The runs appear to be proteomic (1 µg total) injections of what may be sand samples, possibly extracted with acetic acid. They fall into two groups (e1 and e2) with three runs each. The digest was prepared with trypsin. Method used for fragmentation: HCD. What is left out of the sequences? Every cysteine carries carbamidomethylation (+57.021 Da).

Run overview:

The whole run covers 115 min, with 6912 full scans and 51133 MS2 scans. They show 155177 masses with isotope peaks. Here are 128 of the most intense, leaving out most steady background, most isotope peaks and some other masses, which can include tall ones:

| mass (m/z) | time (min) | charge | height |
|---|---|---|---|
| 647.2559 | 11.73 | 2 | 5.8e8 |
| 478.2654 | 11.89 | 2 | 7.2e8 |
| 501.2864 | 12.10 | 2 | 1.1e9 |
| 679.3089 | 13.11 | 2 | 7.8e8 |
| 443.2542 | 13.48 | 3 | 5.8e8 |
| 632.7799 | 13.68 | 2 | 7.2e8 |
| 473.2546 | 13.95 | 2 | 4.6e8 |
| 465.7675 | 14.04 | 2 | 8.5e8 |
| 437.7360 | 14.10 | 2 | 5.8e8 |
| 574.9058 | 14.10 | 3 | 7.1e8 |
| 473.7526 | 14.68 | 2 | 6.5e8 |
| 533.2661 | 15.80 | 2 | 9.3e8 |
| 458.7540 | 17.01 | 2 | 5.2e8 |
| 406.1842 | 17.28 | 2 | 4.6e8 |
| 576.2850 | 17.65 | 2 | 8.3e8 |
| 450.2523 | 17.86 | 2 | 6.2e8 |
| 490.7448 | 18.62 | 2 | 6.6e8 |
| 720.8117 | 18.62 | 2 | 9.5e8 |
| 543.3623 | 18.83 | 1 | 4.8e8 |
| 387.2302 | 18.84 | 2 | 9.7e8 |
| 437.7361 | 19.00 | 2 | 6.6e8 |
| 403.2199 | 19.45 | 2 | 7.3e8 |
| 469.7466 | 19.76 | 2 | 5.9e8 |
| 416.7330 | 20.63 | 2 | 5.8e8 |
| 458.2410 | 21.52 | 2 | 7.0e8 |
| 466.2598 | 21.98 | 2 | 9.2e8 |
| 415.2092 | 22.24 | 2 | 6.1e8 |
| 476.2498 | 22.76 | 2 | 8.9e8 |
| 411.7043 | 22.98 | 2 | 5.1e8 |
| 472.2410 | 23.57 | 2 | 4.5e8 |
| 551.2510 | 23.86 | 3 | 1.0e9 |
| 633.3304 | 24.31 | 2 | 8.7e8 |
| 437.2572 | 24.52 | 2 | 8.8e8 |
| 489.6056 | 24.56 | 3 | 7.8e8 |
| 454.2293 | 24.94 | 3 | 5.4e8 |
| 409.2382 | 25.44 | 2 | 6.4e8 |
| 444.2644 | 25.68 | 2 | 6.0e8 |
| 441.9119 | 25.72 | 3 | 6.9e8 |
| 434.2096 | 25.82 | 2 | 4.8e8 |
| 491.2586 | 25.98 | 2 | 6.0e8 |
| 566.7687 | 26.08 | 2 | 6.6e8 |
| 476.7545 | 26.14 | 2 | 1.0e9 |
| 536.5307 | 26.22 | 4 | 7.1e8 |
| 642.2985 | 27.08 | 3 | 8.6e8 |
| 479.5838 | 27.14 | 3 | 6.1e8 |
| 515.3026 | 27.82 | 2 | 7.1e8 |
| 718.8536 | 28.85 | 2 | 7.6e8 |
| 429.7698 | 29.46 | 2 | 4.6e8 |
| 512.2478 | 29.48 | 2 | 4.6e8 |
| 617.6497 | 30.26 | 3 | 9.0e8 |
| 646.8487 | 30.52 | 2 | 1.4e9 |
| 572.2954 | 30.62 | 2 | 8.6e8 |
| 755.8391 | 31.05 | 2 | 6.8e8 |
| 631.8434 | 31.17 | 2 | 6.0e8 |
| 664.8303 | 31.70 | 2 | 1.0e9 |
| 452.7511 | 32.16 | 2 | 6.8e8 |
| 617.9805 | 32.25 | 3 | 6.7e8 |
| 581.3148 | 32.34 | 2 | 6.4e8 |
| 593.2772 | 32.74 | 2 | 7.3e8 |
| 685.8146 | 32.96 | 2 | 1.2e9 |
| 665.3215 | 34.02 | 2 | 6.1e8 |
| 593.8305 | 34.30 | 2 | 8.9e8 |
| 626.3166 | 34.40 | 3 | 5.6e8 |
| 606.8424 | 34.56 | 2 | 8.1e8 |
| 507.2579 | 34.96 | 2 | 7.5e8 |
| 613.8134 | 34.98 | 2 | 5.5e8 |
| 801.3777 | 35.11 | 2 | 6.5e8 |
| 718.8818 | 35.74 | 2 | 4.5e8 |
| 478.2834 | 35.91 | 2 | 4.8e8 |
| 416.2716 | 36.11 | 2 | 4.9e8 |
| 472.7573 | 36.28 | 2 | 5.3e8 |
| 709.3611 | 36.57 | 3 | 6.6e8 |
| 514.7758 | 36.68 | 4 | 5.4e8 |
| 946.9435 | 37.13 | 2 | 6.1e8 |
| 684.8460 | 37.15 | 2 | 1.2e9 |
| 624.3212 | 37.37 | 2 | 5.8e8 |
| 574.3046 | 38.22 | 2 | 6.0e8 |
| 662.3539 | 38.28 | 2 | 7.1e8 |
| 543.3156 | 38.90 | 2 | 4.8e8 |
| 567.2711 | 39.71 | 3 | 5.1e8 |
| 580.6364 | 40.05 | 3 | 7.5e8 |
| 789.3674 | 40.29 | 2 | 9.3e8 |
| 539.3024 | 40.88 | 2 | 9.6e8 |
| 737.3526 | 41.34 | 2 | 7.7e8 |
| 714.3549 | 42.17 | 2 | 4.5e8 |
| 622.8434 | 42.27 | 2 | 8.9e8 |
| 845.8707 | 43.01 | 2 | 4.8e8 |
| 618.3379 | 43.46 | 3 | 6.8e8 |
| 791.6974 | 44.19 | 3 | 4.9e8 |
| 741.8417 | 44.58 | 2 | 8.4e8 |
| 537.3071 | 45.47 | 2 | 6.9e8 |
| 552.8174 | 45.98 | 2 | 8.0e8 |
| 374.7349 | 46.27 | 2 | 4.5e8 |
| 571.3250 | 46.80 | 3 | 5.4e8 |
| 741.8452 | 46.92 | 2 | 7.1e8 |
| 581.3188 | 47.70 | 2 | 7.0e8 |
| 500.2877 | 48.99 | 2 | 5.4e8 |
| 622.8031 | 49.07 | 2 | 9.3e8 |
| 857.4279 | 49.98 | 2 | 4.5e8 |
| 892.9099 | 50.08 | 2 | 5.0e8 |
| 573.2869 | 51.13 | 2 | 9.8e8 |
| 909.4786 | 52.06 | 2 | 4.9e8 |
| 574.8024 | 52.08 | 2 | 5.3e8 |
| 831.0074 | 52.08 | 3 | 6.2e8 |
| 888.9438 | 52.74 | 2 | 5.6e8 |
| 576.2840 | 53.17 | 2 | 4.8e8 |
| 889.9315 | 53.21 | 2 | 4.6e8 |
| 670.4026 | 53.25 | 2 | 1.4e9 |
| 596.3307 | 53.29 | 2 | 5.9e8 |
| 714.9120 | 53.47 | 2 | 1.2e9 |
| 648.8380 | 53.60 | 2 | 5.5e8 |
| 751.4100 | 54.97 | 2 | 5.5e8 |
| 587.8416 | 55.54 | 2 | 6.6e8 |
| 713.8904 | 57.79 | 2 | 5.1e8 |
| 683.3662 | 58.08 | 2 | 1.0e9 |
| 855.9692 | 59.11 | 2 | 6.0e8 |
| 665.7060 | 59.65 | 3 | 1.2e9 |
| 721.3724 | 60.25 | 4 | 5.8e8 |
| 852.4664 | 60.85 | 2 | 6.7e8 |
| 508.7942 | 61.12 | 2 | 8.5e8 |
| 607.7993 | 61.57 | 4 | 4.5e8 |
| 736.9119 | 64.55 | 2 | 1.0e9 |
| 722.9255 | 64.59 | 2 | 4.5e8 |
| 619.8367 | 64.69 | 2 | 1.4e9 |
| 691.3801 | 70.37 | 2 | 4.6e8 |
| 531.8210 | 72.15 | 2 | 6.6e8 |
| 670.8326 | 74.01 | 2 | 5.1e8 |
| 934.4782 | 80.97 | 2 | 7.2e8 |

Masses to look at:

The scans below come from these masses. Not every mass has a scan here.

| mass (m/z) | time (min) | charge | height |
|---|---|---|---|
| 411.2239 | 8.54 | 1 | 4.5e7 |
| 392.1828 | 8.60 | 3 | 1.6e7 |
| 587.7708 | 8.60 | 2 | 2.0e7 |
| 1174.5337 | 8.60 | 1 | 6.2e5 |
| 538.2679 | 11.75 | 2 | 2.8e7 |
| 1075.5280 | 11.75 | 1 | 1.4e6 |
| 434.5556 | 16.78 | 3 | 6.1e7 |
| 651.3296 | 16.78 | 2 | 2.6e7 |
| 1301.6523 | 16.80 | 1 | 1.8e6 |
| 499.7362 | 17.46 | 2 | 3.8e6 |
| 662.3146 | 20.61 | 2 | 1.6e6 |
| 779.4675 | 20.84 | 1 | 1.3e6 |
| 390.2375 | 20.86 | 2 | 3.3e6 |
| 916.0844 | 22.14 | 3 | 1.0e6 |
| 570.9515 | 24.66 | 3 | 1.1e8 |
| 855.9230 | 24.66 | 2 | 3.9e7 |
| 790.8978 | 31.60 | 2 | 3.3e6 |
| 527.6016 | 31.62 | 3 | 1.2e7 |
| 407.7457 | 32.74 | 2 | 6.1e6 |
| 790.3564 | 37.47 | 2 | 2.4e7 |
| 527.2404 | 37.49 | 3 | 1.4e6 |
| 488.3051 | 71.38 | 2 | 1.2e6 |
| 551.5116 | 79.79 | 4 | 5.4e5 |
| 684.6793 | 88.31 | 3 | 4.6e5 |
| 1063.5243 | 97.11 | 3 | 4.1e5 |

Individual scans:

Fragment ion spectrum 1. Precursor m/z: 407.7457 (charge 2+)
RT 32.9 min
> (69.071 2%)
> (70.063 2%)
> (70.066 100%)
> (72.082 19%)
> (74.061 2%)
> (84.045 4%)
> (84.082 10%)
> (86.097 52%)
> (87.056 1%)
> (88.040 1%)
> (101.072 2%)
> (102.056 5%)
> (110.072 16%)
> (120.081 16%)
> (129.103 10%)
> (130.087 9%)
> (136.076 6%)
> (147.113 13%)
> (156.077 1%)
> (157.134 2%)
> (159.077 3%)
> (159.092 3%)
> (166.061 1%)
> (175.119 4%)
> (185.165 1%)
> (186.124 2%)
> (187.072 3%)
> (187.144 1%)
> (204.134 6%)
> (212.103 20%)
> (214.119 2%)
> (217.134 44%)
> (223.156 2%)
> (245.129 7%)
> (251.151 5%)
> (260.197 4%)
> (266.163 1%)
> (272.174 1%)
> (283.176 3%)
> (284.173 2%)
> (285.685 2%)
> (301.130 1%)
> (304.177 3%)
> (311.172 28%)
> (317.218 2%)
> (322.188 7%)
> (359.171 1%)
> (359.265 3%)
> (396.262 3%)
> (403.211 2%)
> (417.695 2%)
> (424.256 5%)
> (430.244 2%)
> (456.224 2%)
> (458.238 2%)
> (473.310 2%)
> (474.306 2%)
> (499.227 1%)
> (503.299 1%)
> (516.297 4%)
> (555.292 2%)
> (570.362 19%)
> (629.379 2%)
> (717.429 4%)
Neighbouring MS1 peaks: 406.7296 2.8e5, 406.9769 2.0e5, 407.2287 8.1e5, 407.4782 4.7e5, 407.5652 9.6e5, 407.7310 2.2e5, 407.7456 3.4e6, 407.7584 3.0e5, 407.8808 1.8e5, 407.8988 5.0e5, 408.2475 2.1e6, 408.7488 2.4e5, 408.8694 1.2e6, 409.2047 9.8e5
Match: PFPNVIK, 99%
Fragment ions:
| m/z | ion |
|---|---|
| 70.066 | P immonium |
| 86.097 | L/I immonium |
| 217.134 | a2 |
| 311.172 | int PNV |
| 212.103 | int PN |
| 570.362 | y5 |
| 72.082 | V immonium |
| 120.081 | F immonium |
| 147.113 | y1 |
| 84.082 | K-17 immonium |
| 129.103 | y1-18 |
| 130.087 | y1-17 |
| 245.129 | b2 |
| 424.256 | int PNVI |
| 717.429 | y6 |
| 260.197 | y2 |
| 359.265 | y3 |
| 458.238 | int FPNV |
| 473.310 | y4 |
| 186.124 | int NV-28 |
| 555.292 | b5 |
| 456.224 | b4 |
| 214.119 | int NV |
| 285.685 | y5(2+) |
| 87.056 | N immonium |
| 359.171 | int FPN |

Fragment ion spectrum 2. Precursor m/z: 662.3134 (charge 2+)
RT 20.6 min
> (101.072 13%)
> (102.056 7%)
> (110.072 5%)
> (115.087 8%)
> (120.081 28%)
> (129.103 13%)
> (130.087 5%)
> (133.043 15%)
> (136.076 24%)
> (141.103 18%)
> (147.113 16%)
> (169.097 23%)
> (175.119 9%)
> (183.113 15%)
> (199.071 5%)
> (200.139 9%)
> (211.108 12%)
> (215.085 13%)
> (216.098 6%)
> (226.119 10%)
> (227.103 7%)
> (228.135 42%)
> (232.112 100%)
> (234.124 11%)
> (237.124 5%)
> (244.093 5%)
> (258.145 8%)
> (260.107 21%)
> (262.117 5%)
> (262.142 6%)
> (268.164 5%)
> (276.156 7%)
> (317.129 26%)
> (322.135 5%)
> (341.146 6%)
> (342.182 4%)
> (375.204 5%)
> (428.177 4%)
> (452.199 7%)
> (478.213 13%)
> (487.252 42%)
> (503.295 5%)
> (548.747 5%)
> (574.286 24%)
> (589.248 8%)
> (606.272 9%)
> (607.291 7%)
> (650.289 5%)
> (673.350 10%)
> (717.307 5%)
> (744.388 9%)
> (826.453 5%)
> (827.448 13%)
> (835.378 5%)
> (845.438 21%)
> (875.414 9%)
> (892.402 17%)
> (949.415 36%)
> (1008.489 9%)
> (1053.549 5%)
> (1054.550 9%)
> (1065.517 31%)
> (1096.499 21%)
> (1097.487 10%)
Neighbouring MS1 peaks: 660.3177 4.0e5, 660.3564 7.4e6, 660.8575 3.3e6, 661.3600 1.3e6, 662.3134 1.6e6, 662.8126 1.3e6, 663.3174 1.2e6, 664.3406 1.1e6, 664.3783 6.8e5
Match: LNFGGTQQSDEK, 99%
Fragment ions:
| m/z | ion |
|---|---|
| 228.135 | b2 |
| 949.415 | y9 |
| 120.081 | F immonium |
| 1096.499 | y10 |
| 892.402 | y8 |
| 147.113 | y1 |
| 101.072 | Q immonium |
| 478.213 | y4 |
| 129.103 | y1-18 |
| 211.108 | b2-17 |
| 606.272 | y5 |
| 200.139 | a2 |
| 258.145 | y2-18 |
| 589.248 | y5-17 |
| 102.056 | E immonium |
| 276.156 | y2 |
| 216.098 | int GGT |
| 717.307 | y6-17 |
| 375.204 | b3 |
| 548.747 | y10(2+) |
| 262.117 | int FGG |
| 835.378 | y7 |
| 130.087 | y1-17 |
Apparently also in the isolation window: CVGYTAVSPQDK, 2+, precursor 662.81. Ions: b2 260.107, y2 262.142, b3 317.129, y4 487.252, y5 574.286, y6 673.350, y7 744.388, y8 845.438, y10 1065.517

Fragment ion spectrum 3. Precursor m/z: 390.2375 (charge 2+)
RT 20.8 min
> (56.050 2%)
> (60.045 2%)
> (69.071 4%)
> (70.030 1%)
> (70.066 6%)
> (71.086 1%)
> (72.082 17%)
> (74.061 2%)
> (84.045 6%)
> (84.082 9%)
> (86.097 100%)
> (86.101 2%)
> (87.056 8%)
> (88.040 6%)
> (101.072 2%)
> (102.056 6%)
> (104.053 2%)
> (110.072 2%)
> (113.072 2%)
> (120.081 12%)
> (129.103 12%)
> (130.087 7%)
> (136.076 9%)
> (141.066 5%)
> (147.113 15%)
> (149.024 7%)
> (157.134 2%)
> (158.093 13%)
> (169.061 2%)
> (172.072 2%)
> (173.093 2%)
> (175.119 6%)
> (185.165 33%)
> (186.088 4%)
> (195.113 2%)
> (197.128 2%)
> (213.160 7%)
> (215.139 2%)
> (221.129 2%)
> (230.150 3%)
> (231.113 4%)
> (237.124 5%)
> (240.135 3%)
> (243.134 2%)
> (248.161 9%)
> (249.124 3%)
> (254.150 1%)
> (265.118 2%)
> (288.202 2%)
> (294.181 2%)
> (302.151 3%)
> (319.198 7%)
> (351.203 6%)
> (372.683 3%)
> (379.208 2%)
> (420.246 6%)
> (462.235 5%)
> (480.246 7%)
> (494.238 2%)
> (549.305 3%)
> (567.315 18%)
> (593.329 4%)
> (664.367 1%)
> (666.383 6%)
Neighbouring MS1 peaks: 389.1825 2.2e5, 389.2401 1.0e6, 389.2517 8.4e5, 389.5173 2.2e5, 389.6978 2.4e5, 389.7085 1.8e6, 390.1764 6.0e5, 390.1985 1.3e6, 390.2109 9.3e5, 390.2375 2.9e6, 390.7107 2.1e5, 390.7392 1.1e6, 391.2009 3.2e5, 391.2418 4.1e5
Match: IVFTATK, 99%
Fragment ions:
| m/z | ion |
|---|---|
| 86.097 | L/I immonium |
| 185.165 | a2 |
| 567.315 | y5 |
| 72.082 | V immonium |
| 147.113 | y1 |
| 120.081 | F immonium |
| 129.103 | y1-18 |
| 248.161 | y2 |
| 84.082 | K-17 immonium |
| 319.198 | y3 |
| 213.160 | b2 |
| 130.087 | y1-17 |
| 420.246 | y4 |
| 666.383 | y6 |
| 231.113 | int FT-18 |
| 549.305 | y5-18 |
| 249.124 | int FT |
| 230.150 | y2-18 |
| 221.129 | int FT-28 |
| 74.061 | T immonium |
| 173.093 | int TA |
Apparently also in the isolation window: NAIEGFK, 2+, precursor 389.71. Ions: b2 186.088, y2 294.181, y3 351.203, y4 480.246, y5 593.329, y6 664.367

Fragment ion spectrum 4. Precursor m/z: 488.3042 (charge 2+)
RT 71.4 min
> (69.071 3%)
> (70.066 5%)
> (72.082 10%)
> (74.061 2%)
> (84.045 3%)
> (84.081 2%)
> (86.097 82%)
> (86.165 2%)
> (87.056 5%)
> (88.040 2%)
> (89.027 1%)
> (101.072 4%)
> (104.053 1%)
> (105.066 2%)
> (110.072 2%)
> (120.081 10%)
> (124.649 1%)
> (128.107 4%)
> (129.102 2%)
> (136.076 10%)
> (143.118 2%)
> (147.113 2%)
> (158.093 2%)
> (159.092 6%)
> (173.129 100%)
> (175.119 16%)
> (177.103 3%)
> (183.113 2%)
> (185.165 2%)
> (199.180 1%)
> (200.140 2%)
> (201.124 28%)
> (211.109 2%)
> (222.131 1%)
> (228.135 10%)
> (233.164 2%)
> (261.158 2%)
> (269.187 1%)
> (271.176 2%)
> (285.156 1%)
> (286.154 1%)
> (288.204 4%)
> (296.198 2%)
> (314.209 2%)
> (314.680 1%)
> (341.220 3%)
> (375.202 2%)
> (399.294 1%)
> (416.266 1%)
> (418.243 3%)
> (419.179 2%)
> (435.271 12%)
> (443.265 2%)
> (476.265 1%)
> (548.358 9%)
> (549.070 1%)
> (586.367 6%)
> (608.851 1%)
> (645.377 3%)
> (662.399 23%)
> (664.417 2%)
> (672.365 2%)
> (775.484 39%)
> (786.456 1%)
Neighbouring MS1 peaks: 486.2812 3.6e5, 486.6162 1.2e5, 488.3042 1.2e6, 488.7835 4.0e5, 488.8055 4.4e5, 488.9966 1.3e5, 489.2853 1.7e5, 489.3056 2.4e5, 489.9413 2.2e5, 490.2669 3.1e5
Match: LSLVFQLR, 95%
Fragment ions:
| m/z | ion |
|---|---|
| 173.129 | a2 |
| 86.097 | L/I immonium |
| 775.484 | y6 |
| 201.124 | b2 |
| 662.399 | y5 |
| 175.119 | y1 |
| 120.081 | F immonium |
| 72.082 | V immonium |
| 101.072 | Q immonium |
| 288.204 | y2 |
| 645.377 | y5-17 |
| 84.045 | Q-17 immonium |
| 296.198 | b3-18 |
| 183.113 | b2-18 |
| 271.176 | y2-17 |
| 375.202 | int VFQ |
| 314.209 | b3 |
| 158.093 | y1-17 |
| 416.266 | y3 |

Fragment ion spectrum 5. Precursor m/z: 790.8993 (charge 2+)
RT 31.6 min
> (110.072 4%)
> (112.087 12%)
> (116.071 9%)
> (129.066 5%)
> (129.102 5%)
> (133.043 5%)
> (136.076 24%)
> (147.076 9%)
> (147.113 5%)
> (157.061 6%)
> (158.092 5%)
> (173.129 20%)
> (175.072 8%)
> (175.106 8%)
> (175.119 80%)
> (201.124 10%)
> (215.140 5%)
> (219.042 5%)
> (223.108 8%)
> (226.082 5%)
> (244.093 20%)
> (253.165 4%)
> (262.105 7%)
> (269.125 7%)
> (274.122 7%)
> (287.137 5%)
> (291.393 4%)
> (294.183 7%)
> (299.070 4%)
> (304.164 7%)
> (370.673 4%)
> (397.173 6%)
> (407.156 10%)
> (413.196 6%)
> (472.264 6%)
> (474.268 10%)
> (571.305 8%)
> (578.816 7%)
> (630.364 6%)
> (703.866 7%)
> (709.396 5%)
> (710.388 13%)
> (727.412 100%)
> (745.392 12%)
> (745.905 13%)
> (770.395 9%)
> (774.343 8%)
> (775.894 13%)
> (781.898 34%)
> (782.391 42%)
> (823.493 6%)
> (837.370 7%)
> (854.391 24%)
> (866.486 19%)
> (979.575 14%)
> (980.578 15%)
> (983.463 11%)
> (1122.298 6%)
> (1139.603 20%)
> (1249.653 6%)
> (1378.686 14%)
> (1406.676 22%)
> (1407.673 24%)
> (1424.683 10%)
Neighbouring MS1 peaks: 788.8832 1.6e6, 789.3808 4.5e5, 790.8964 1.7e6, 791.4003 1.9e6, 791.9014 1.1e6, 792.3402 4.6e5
Match: SSSYCLRPGVGLER, 99%
Fragment ions:
| m/z | ion |
|---|---|
| 727.412 | y7 |
| 175.119 | y1 |
| 782.391 | parent-17(2+) |
| 781.898 | parent-18(2+) |
| 136.076 | Y immonium |
| 1407.673 | b13 isotope |
| 854.391 | b7 |
| 1406.676 | b13 |
| 244.093 | b3-18 |
| 1139.603 | y10-17 |
| 866.486 | y8-17 |
| 980.578 | y9-17 isotope |
| 1378.686 | a13 |
| 979.575 | y9-17 |
| 710.388 | y7-17 |
| 112.087 | R-17 immonium |
| 474.268 | y4 |
| 407.156 | b4-18 |
| 147.076 | a2 |
| 175.072 | b2 |
| 703.866 | y12(2+) |
| 262.105 | b3 |
| 274.122 | int CL |
| 304.164 | y2 |
| 578.816 | y10(2+) |
| 630.364 | y6 |
| 157.061 | b2-18 |
| 158.092 | y1-17 |
| 709.396 | y7-18 |
| 287.137 | y2-17 |
| 133.043 | C(cam) immonium |

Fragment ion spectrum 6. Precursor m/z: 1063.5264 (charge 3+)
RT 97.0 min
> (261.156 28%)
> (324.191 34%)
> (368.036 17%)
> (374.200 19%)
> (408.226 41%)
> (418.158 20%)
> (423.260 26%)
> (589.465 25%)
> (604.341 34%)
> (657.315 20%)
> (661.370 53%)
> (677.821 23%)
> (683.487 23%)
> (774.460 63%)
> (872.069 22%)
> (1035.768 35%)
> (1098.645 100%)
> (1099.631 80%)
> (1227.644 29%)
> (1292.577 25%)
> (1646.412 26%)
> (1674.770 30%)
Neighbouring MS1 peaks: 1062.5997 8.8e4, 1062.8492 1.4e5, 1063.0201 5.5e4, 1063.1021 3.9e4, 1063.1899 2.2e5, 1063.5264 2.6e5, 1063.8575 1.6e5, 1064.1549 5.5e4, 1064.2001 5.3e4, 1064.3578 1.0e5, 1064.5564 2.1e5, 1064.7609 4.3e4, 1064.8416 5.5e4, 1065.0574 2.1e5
Match: VTGSTGDLFGDGMAIWYTSEPNILGPVFGGK at M+2, 60%; else something unlisted, 40%
Fragment ions:
| m/z | ion |
|---|---|
| 1098.645 | y11 |
| 774.460 | y8 |
| 661.370 | y7 |
| 408.226 | y4 |
| 604.341 | y6 |
| 261.156 | y3 |

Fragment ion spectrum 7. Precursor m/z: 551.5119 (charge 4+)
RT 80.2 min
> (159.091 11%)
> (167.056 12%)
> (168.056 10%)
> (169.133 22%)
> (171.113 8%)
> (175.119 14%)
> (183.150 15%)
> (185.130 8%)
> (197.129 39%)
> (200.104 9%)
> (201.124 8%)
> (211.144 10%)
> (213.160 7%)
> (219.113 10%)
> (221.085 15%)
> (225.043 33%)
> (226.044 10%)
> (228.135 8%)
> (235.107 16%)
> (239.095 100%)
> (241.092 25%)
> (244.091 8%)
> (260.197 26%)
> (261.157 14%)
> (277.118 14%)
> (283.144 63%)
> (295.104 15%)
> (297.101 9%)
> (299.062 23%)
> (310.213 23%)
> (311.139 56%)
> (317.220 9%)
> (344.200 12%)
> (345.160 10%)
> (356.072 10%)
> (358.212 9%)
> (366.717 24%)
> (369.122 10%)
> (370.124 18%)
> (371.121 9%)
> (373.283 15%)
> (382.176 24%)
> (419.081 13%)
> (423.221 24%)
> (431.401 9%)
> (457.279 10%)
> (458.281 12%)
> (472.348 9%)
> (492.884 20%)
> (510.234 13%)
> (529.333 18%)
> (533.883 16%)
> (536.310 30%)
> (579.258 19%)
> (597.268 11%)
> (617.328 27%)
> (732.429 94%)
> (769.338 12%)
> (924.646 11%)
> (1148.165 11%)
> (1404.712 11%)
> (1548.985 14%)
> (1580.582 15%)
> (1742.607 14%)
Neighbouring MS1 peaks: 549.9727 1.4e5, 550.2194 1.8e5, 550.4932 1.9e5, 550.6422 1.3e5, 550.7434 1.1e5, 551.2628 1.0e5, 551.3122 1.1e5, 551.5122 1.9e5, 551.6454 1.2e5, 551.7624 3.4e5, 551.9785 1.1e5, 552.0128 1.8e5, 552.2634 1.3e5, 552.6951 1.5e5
Match: unknown

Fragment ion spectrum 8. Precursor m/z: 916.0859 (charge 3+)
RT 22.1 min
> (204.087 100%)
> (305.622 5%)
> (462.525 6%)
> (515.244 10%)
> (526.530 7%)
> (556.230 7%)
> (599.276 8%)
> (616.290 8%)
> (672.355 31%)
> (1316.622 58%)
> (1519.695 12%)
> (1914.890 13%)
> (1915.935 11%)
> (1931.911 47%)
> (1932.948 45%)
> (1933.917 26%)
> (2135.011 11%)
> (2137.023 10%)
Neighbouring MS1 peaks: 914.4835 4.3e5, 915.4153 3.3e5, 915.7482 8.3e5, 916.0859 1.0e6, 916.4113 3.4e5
Match: no peptide assigned

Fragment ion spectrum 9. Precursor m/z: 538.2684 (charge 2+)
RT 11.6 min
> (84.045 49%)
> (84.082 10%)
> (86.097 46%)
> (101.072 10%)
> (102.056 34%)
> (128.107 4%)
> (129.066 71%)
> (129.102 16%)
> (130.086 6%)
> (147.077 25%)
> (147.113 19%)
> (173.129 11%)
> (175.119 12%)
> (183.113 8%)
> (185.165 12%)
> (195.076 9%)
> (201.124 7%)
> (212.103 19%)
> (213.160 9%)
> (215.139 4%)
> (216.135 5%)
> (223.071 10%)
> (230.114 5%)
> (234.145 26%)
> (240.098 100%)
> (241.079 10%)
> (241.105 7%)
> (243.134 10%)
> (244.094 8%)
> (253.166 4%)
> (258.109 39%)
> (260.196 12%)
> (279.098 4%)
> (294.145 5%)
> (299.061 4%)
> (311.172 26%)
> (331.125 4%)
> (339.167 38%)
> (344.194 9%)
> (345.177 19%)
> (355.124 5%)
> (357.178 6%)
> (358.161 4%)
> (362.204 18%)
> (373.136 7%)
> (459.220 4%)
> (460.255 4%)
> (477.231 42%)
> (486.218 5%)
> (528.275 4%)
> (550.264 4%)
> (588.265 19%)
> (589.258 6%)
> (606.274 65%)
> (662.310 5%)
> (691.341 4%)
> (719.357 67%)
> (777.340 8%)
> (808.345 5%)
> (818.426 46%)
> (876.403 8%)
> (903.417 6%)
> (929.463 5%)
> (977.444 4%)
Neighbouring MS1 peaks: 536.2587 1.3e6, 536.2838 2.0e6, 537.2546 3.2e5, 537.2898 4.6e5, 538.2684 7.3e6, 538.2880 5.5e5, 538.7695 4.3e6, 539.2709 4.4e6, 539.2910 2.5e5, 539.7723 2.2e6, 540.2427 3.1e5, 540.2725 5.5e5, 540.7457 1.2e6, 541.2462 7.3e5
Match: EQVLEDQSK, 99%
Fragment ions:
| m/z | ion |
|---|---|
| 240.098 | b2-18 |
| 719.357 | y6 |
| 606.274 | y5 |
| 84.045 | E-18 immonium |
| 818.426 | y7 |
| 86.097 | L/I immonium |
| 477.231 | y4 |
| 258.109 | b2 |
| 339.167 | b3-18 |
| 102.056 | a1 |
| 234.145 | y2 |
| 345.177 | y3-17 |
| 588.265 | y5-18 |
| 147.113 | y1 |
| 362.204 | y3 |
| 129.102 | y1-18 |
| 185.165 | int VL-28 |
| 101.072 | Q immonium |
| 243.134 | int LE |
| 84.082 | K-17 immonium |
| 241.079 | b2-17 |
| 344.194 | y3-18 |
| 213.160 | int VL |
| 244.094 | int DQ |
| 373.136 | int EDQ |
| 130.086 | y1-17 |
| 357.178 | b3 |
| 216.135 | y2-18 |
| 230.114 | a2 |
| 355.124 | int EDQ-18 |
| 929.463 | y8-17 |
| 486.218 | int LEDQ |
| 331.125 | int DQS |
| 459.220 | y4-18 |
| 358.161 | int LED |
| 215.139 | int LE-28 |

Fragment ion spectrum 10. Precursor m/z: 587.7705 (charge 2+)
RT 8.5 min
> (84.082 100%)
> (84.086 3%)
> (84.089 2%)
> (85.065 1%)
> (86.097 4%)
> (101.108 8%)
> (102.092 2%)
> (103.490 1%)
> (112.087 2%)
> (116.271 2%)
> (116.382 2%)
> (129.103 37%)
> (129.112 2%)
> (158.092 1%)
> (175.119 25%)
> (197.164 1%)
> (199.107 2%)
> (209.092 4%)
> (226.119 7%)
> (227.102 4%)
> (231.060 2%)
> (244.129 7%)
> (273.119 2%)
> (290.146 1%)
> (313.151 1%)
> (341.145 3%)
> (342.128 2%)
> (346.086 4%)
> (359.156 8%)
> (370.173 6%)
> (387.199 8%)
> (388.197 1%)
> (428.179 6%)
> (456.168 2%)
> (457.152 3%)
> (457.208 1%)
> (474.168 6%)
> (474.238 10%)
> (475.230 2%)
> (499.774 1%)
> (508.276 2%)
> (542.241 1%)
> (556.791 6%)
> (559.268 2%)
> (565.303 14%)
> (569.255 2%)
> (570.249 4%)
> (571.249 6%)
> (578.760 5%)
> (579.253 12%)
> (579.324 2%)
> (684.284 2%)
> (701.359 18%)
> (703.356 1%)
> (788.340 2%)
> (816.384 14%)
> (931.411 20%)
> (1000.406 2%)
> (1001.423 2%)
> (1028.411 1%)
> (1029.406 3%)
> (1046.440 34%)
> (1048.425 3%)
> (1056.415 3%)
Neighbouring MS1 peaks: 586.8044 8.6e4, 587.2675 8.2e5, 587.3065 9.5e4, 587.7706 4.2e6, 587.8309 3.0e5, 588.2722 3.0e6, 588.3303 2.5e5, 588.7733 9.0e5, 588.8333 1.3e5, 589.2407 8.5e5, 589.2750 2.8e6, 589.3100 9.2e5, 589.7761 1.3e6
Match: KDDDLNSPDR, 99%
Fragment ions:
| m/z | ion |
|---|---|
| 84.082 | K-17 immonium |
| 1046.440 | y9 |
| 175.119 | y1 |
| 931.411 | y8 |
| 701.359 | y6 |
| 816.384 | y7 |
| 579.253 | parent-17(2+) |
| 387.199 | y3 |
| 101.108 | a1 |
| 359.156 | b3 |
| 226.119 | b2-18 |
| 244.129 | b2 |
| 370.173 | y3-17 |
| 571.249 | y5-17 |
| 578.760 | parent-18(2+) |
| 86.097 | L/I immonium |
| 227.102 | b2-17 |
| 346.086 | int DDD |
| 457.152 | b4-17 |
| 341.145 | b3-18 |
| 1029.406 | y9-17 |
| 456.168 | b4-18 |
| 684.284 | b6-17 |
| 231.060 | int DD |
| 342.128 | b3-17 |
| 112.087 | R-17 immonium |
| 788.340 | b7 |
| 569.255 | b5-18 |
| 129.112 | R immonium |
| 273.119 | y2-17 |
| 457.208 | y4-17 |
| 290.146 | y2 |
| 158.092 | y1-17 |

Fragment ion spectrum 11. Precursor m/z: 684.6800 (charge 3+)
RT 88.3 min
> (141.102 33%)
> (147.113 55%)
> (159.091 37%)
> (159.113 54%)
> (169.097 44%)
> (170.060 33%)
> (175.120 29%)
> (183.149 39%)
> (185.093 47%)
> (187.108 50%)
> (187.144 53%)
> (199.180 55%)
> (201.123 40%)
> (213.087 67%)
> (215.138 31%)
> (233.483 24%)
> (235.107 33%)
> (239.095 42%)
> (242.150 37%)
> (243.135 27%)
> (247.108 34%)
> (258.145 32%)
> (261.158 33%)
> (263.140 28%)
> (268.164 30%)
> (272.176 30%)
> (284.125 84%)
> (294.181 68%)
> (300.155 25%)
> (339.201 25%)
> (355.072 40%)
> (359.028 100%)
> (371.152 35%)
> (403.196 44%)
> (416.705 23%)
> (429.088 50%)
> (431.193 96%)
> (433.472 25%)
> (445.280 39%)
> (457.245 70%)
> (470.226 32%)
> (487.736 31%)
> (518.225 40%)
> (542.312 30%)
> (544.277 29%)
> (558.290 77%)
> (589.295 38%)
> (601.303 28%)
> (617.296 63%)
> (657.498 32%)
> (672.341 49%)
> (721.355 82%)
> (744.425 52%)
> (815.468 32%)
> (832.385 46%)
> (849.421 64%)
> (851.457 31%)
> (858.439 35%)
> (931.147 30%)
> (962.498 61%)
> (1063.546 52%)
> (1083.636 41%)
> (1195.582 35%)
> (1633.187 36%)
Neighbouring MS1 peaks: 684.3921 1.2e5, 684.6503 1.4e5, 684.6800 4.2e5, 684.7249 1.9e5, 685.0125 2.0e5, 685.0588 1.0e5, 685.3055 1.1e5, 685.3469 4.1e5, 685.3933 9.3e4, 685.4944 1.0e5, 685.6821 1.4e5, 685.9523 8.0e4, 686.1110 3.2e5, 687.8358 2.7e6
Match: VSPDAFLQMTLQYTYFK, 99%
Fragment ions:
| m/z | ion |
|---|---|
| 431.193 | int PDAF |
| 284.125 | int PDA |
| 721.355 | y5 |
| 558.290 | y4 |
| 457.245 | y3 |
| 294.181 | y2 |
| 849.421 | y6 |
| 617.296 | b6 |
| 962.498 | y7 |
| 147.113 | y1 |
| 159.113 | a2 |
| 1063.546 | y8 |
| 187.108 | b2 |
| 832.385 | y6-17 |
| 169.097 | b2-18 |
| 589.295 | a6 |
| 858.439 | b8 |
| 470.226 | b5 |
| 544.277 | int PDAFL |
Apparently also in the isolation window: LLEMNLLAAPAVADAILANK, 3+, precursor 684.39. Ions: y2 261.158, y4 445.280, b5 601.303, y7 744.425, y8 815.468

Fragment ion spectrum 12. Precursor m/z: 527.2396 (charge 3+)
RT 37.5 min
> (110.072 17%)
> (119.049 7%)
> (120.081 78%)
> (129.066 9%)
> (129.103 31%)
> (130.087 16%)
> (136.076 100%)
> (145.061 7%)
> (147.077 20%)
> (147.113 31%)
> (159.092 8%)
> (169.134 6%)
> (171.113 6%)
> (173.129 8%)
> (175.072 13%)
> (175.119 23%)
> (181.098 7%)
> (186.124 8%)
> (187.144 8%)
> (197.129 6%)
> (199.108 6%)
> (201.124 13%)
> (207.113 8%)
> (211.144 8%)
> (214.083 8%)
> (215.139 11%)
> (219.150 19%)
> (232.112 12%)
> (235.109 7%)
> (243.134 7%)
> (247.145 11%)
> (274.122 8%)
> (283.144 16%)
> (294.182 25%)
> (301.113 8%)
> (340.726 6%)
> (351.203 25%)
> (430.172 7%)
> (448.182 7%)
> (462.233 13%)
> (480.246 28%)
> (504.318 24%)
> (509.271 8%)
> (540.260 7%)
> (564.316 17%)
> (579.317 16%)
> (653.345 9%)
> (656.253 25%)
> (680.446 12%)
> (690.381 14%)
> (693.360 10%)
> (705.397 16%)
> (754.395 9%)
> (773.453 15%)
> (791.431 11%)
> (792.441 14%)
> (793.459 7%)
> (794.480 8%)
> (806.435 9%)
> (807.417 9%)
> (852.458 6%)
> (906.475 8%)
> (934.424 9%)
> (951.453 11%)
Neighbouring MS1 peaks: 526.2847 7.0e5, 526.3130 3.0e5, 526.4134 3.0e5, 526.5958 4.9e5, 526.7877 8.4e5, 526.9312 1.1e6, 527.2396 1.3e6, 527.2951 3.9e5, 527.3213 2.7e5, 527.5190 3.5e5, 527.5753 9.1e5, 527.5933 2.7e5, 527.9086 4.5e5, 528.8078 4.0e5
Match: SSGSFYGSNNVEGFK, 99%
Fragment ions:
| m/z | ion |
|---|---|
| 136.076 | Y immonium |
| 120.081 | F immonium |
| 129.103 | y1-18 |
| 147.113 | y1 |
| 480.246 | y4 |
| 294.182 | y2 |
| 351.203 | y3 |
| 147.077 | a2 |
| 130.087 | y1-17 |
| 579.317 | y5 |
| 175.072 | b2 |
| 462.233 | y4-18 |
| 232.112 | y4-17(2+) |
| 951.453 | y9 |
| 693.360 | y6 |
| 934.424 | y9-17 |
| 214.083 | b3-18 |
| 301.113 | b4-18 |
| 207.113 | int SF-28 |
| 448.182 | b5-18 |
| 235.109 | int SF |
| 145.061 | int SG |

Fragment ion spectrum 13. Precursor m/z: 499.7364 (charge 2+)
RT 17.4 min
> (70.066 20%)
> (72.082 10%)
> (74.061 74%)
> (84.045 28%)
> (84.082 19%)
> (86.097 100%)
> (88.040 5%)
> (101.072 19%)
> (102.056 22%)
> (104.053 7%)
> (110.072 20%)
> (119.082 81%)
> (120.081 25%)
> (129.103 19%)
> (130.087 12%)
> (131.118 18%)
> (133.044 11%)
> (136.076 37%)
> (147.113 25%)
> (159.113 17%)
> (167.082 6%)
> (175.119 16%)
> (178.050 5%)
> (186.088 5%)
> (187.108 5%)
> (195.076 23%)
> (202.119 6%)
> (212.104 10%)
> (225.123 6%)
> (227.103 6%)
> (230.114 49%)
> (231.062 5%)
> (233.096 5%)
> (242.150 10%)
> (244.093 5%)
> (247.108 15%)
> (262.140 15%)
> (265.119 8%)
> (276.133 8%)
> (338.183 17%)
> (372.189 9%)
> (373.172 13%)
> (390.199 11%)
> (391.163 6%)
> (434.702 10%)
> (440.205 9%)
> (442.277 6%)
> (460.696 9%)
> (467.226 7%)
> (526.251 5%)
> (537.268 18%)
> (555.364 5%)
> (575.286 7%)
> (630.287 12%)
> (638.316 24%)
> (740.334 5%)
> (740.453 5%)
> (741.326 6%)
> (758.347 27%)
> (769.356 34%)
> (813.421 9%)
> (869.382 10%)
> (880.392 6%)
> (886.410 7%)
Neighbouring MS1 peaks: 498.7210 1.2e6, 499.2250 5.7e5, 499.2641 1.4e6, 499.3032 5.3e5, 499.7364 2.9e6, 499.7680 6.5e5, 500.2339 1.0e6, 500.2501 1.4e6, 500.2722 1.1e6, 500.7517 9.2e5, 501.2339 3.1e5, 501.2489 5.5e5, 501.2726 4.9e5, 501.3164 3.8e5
Match: TQMTFQDK, 99%
Fragment ions:
| m/z | ion |
|---|---|
| 74.061 | a1 |
| 230.114 | b2 |
| 769.356 | y6 |
| 84.045 | Q-17 immonium |
| 120.081 | F immonium |
| 147.113 | y1 |
| 638.316 | y5 |
| 129.103 | y1-18 |
| 101.072 | Q immonium |
| 84.082 | K-17 immonium |
| 537.268 | y4 |
| 262.140 | y2 |
| 373.172 | y3-17 |
| 130.087 | y1-17 |
| 390.199 | y3 |
| 212.104 | b2-18 |
| 372.189 | y3-18 |
| 440.205 | y7-18(2+) |
| 104.053 | M immonium |
| 202.119 | a2 |
| 391.163 | int FQD |
| 880.392 | y7-17 |
| 88.040 | D immonium |

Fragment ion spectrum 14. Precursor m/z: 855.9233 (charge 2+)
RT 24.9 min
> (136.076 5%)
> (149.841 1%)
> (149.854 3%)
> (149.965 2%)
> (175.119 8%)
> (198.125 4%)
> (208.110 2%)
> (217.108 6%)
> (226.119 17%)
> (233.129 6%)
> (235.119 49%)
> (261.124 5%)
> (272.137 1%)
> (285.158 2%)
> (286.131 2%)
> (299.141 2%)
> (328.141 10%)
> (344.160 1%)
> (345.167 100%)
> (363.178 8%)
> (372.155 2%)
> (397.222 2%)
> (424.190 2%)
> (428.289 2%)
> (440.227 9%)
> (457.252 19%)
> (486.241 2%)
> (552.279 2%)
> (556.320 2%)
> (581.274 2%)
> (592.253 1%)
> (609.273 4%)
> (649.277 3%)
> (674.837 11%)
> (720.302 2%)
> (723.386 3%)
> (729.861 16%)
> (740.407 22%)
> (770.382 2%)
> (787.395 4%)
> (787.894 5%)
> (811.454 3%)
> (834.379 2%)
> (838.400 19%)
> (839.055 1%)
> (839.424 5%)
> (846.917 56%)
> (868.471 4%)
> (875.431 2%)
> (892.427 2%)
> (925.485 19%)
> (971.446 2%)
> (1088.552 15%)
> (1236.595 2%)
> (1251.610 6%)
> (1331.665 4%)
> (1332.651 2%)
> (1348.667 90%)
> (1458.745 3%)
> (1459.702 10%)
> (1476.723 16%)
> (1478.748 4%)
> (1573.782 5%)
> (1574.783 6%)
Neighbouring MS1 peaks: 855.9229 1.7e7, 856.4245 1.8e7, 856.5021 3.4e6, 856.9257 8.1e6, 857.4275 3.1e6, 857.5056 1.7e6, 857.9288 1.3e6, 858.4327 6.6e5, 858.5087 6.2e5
Match: HPQPYYGGAPSVPANR, 99%
Fragment ions:
| m/z | ion |
|---|---|
| 345.167 | b3-18 |
| 1348.667 | y13 |
| 846.917 | parent-18(2+) |
| 235.119 | b2 |
| 740.407 | y7 |
| 925.485 | y10 |
| 457.252 | y4 |
| 226.119 | int PQ |
| 1476.723 | y14 |
| 729.861 | y14-18(2+) |
| 1088.552 | y11 |
| 674.837 | y13(2+) |
| 1459.702 | y14-17 |
| 440.227 | y4-17 |
| 363.178 | b3 |
| 175.119 | y1 |
| 1574.783 | y15 isotope |
| 217.108 | b2-18 |
| 233.129 | int PY-28 |
| 1251.610 | y12 |
| 787.894 | y15(2+) isotope |
| 1573.782 | y15 |
| 261.124 | int PY |
| 136.076 | Y immonium |
| 787.395 | y15(2+) |
| 868.471 | y9 |
| 198.125 | int PQ-28 |
| 811.454 | y8 |
| 723.386 | y7-17 |
| 424.190 | int PYY |
| 1236.595 | b12-18 |
| 397.222 | y8-18(2+) |
| 556.320 | y5 |
| 971.446 | b9 |
| 272.137 | y2-17 |

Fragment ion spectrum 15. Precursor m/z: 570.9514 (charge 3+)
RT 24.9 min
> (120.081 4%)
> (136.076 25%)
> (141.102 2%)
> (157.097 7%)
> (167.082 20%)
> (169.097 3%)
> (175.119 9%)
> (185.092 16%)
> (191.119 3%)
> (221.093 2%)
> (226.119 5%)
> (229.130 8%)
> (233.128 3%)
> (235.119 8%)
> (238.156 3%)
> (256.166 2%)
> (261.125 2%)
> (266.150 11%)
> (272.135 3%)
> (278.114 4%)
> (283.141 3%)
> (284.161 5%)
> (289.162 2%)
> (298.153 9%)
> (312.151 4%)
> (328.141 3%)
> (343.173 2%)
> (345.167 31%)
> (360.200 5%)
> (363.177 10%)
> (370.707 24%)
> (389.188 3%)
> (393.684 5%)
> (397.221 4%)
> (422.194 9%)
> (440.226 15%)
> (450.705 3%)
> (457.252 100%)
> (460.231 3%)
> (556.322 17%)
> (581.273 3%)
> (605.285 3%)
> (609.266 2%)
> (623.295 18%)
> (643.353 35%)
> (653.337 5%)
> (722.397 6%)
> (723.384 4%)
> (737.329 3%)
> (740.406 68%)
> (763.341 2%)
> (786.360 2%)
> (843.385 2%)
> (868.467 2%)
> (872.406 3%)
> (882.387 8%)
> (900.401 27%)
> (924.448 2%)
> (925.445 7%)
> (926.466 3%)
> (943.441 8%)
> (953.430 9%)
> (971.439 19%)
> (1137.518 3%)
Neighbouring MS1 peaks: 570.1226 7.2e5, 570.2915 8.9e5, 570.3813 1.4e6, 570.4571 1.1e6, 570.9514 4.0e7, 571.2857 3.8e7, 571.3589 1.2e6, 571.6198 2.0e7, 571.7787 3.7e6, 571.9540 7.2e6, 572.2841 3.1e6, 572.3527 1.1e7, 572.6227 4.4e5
Same neutral mass as scan 14, in a different charge state and at about the same time. Recurring here: that scan's b2, b3, b9, y1, y4, y5, y7 and y9.
Match: HPQPYYGGAPSVPANR, 99%
Fragment ions:
| m/z | ion |
|---|---|
| 457.252 | y4 |
| 740.406 | y7 |
| 643.353 | y6 |
| 345.167 | b3-18 |
| 900.401 | b8 |
| 136.076 | Y immonium |
| 370.707 | y7(2+) |
| 167.082 | int PS-18 |
| 971.439 | b9 |
| 623.295 | b5 |
| 556.322 | y5 |
| 185.092 | int PS |
| 440.226 | y4-17 |
| 266.150 | int PSV-18 |
| 363.177 | b3 |
| 422.194 | b7(2+) |
| 953.430 | b9-18 |
| 175.119 | y1 |
| 882.387 | b8-18 |
| 943.441 | a9 |
| 229.130 | y4(2+) |
| 235.119 | b2 |
| 157.097 | int PS-28 |
| 722.397 | y7-18 |
| 284.161 | int PSV |
| 226.119 | int PQ |
| 360.200 | y3 |
| 393.684 | b6(2+) |
| 312.151 | b5(2+) |
| 723.384 | y7-17 |
| 278.114 | int YGG |
| 397.221 | y8-18(2+) |
| 460.231 | b4 |
| 272.135 | y2-17 |
| 450.705 | b8(2+) |
| 872.406 | a8 |
| 283.141 | int PAN |
| 605.285 | b5-18 |
| 169.097 | int AP |
| 233.128 | int PY-28 |
| 1137.518 | b11-18 |
| 609.266 | int PYYGGA |
| 343.173 | y3-17 |
| 261.125 | int PY |
| 786.360 | b6 |
| 141.102 | int AP-28 |
| 221.093 | int YG |
| 289.162 | y2 |
| 843.385 | b7 |
| 868.467 | y9 |

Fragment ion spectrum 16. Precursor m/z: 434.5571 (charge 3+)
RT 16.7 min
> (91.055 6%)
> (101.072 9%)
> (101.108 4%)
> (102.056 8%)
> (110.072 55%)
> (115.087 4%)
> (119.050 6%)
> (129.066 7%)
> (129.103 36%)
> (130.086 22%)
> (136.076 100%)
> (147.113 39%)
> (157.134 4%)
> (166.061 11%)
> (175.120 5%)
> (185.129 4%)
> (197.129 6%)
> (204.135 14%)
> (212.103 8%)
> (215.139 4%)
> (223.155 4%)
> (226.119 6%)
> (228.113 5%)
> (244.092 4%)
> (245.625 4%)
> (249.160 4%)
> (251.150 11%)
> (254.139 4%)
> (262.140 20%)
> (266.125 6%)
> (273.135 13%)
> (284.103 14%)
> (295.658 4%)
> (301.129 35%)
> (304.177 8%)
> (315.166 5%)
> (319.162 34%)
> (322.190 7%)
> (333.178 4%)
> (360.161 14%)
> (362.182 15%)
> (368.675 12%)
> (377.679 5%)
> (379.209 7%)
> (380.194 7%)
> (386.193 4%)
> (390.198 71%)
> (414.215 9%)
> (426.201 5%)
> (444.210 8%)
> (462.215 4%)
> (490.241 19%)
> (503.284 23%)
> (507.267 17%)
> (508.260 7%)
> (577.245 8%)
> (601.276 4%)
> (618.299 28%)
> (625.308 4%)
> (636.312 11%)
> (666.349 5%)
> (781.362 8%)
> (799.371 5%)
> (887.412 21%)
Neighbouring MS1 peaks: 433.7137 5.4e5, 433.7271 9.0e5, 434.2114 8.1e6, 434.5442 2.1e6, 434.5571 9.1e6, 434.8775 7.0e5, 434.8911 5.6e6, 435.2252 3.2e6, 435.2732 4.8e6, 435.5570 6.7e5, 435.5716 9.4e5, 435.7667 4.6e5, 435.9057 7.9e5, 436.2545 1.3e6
Match: ELHQQYLAGDK, 99%
Fragment ions:
| m/z | ion |
|---|---|
| 136.076 | Y immonium |
| 390.198 | y4 |
| 110.072 | H immonium |
| 147.113 | y1 |
| 129.103 | y1-18 |
| 319.162 | y3 |
| 618.299 | b5-18 |
| 503.284 | y5 |
| 130.086 | y1-17 |
| 262.140 | y2 |
| 490.241 | b4-18 |
| 507.267 | int LHQQ |
| 362.182 | b3-18 |
| 251.150 | int LH |
| 636.312 | b5 |
| 101.072 | Q immonium |
| 102.056 | a1 |
| 781.362 | b6-18 |
| 129.066 | int AG |
| 379.209 | int LHQ |
| 380.194 | b3 |
| 266.125 | int HQ |
| 799.371 | b6 |
| 666.349 | y6 |
| 185.129 | int LA |
| 244.092 | int AGD |
| 245.625 | b4-18(2+) |
| 223.155 | int LH-28 |
| 157.134 | int LA-28 |
| 215.139 | a2 |
| 101.108 | K immonium |

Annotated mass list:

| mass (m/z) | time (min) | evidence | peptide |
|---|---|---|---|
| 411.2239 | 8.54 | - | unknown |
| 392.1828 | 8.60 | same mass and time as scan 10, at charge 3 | KDDDLNSPDR |
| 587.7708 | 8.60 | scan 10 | KDDDLNSPDR |
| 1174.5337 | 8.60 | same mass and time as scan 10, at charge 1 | KDDDLNSPDR |
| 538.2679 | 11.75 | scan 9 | EQVLEDQSK |
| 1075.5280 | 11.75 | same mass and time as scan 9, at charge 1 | EQVLEDQSK |
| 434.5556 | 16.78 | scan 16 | ELHQQYLAGDK |
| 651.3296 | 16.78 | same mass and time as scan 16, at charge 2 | ELHQQYLAGDK |
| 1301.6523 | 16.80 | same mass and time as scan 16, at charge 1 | ELHQQYLAGDK |
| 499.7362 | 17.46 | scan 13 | TQMTFQDK |
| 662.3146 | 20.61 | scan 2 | LNFGGTQQSDEK |
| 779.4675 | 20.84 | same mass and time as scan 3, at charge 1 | IVFTATK |
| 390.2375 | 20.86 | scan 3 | IVFTATK |
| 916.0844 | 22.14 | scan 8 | unknown |
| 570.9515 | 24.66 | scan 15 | HPQPYYGGAPSVPANR |
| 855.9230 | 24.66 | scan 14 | HPQPYYGGAPSVPANR |
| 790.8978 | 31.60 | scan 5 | SSSYCLRPGVGLER |
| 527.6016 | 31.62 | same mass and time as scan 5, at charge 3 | SSSYCLRPGVGLER |
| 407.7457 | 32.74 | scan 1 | PFPNVIK |
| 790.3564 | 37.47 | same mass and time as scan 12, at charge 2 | SSGSFYGSNNVEGFK |
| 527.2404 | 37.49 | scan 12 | SSGSFYGSNNVEGFK |
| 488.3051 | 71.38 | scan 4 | LSLVFQLR |
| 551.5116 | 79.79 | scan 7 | unknown |
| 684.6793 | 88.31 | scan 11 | VSPDAFLQMTLQYTYFK |
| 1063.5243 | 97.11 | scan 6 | VTGSTGDLFGDGMAIWYTSEPNILGPVFGGK at M+2 (uncertain) |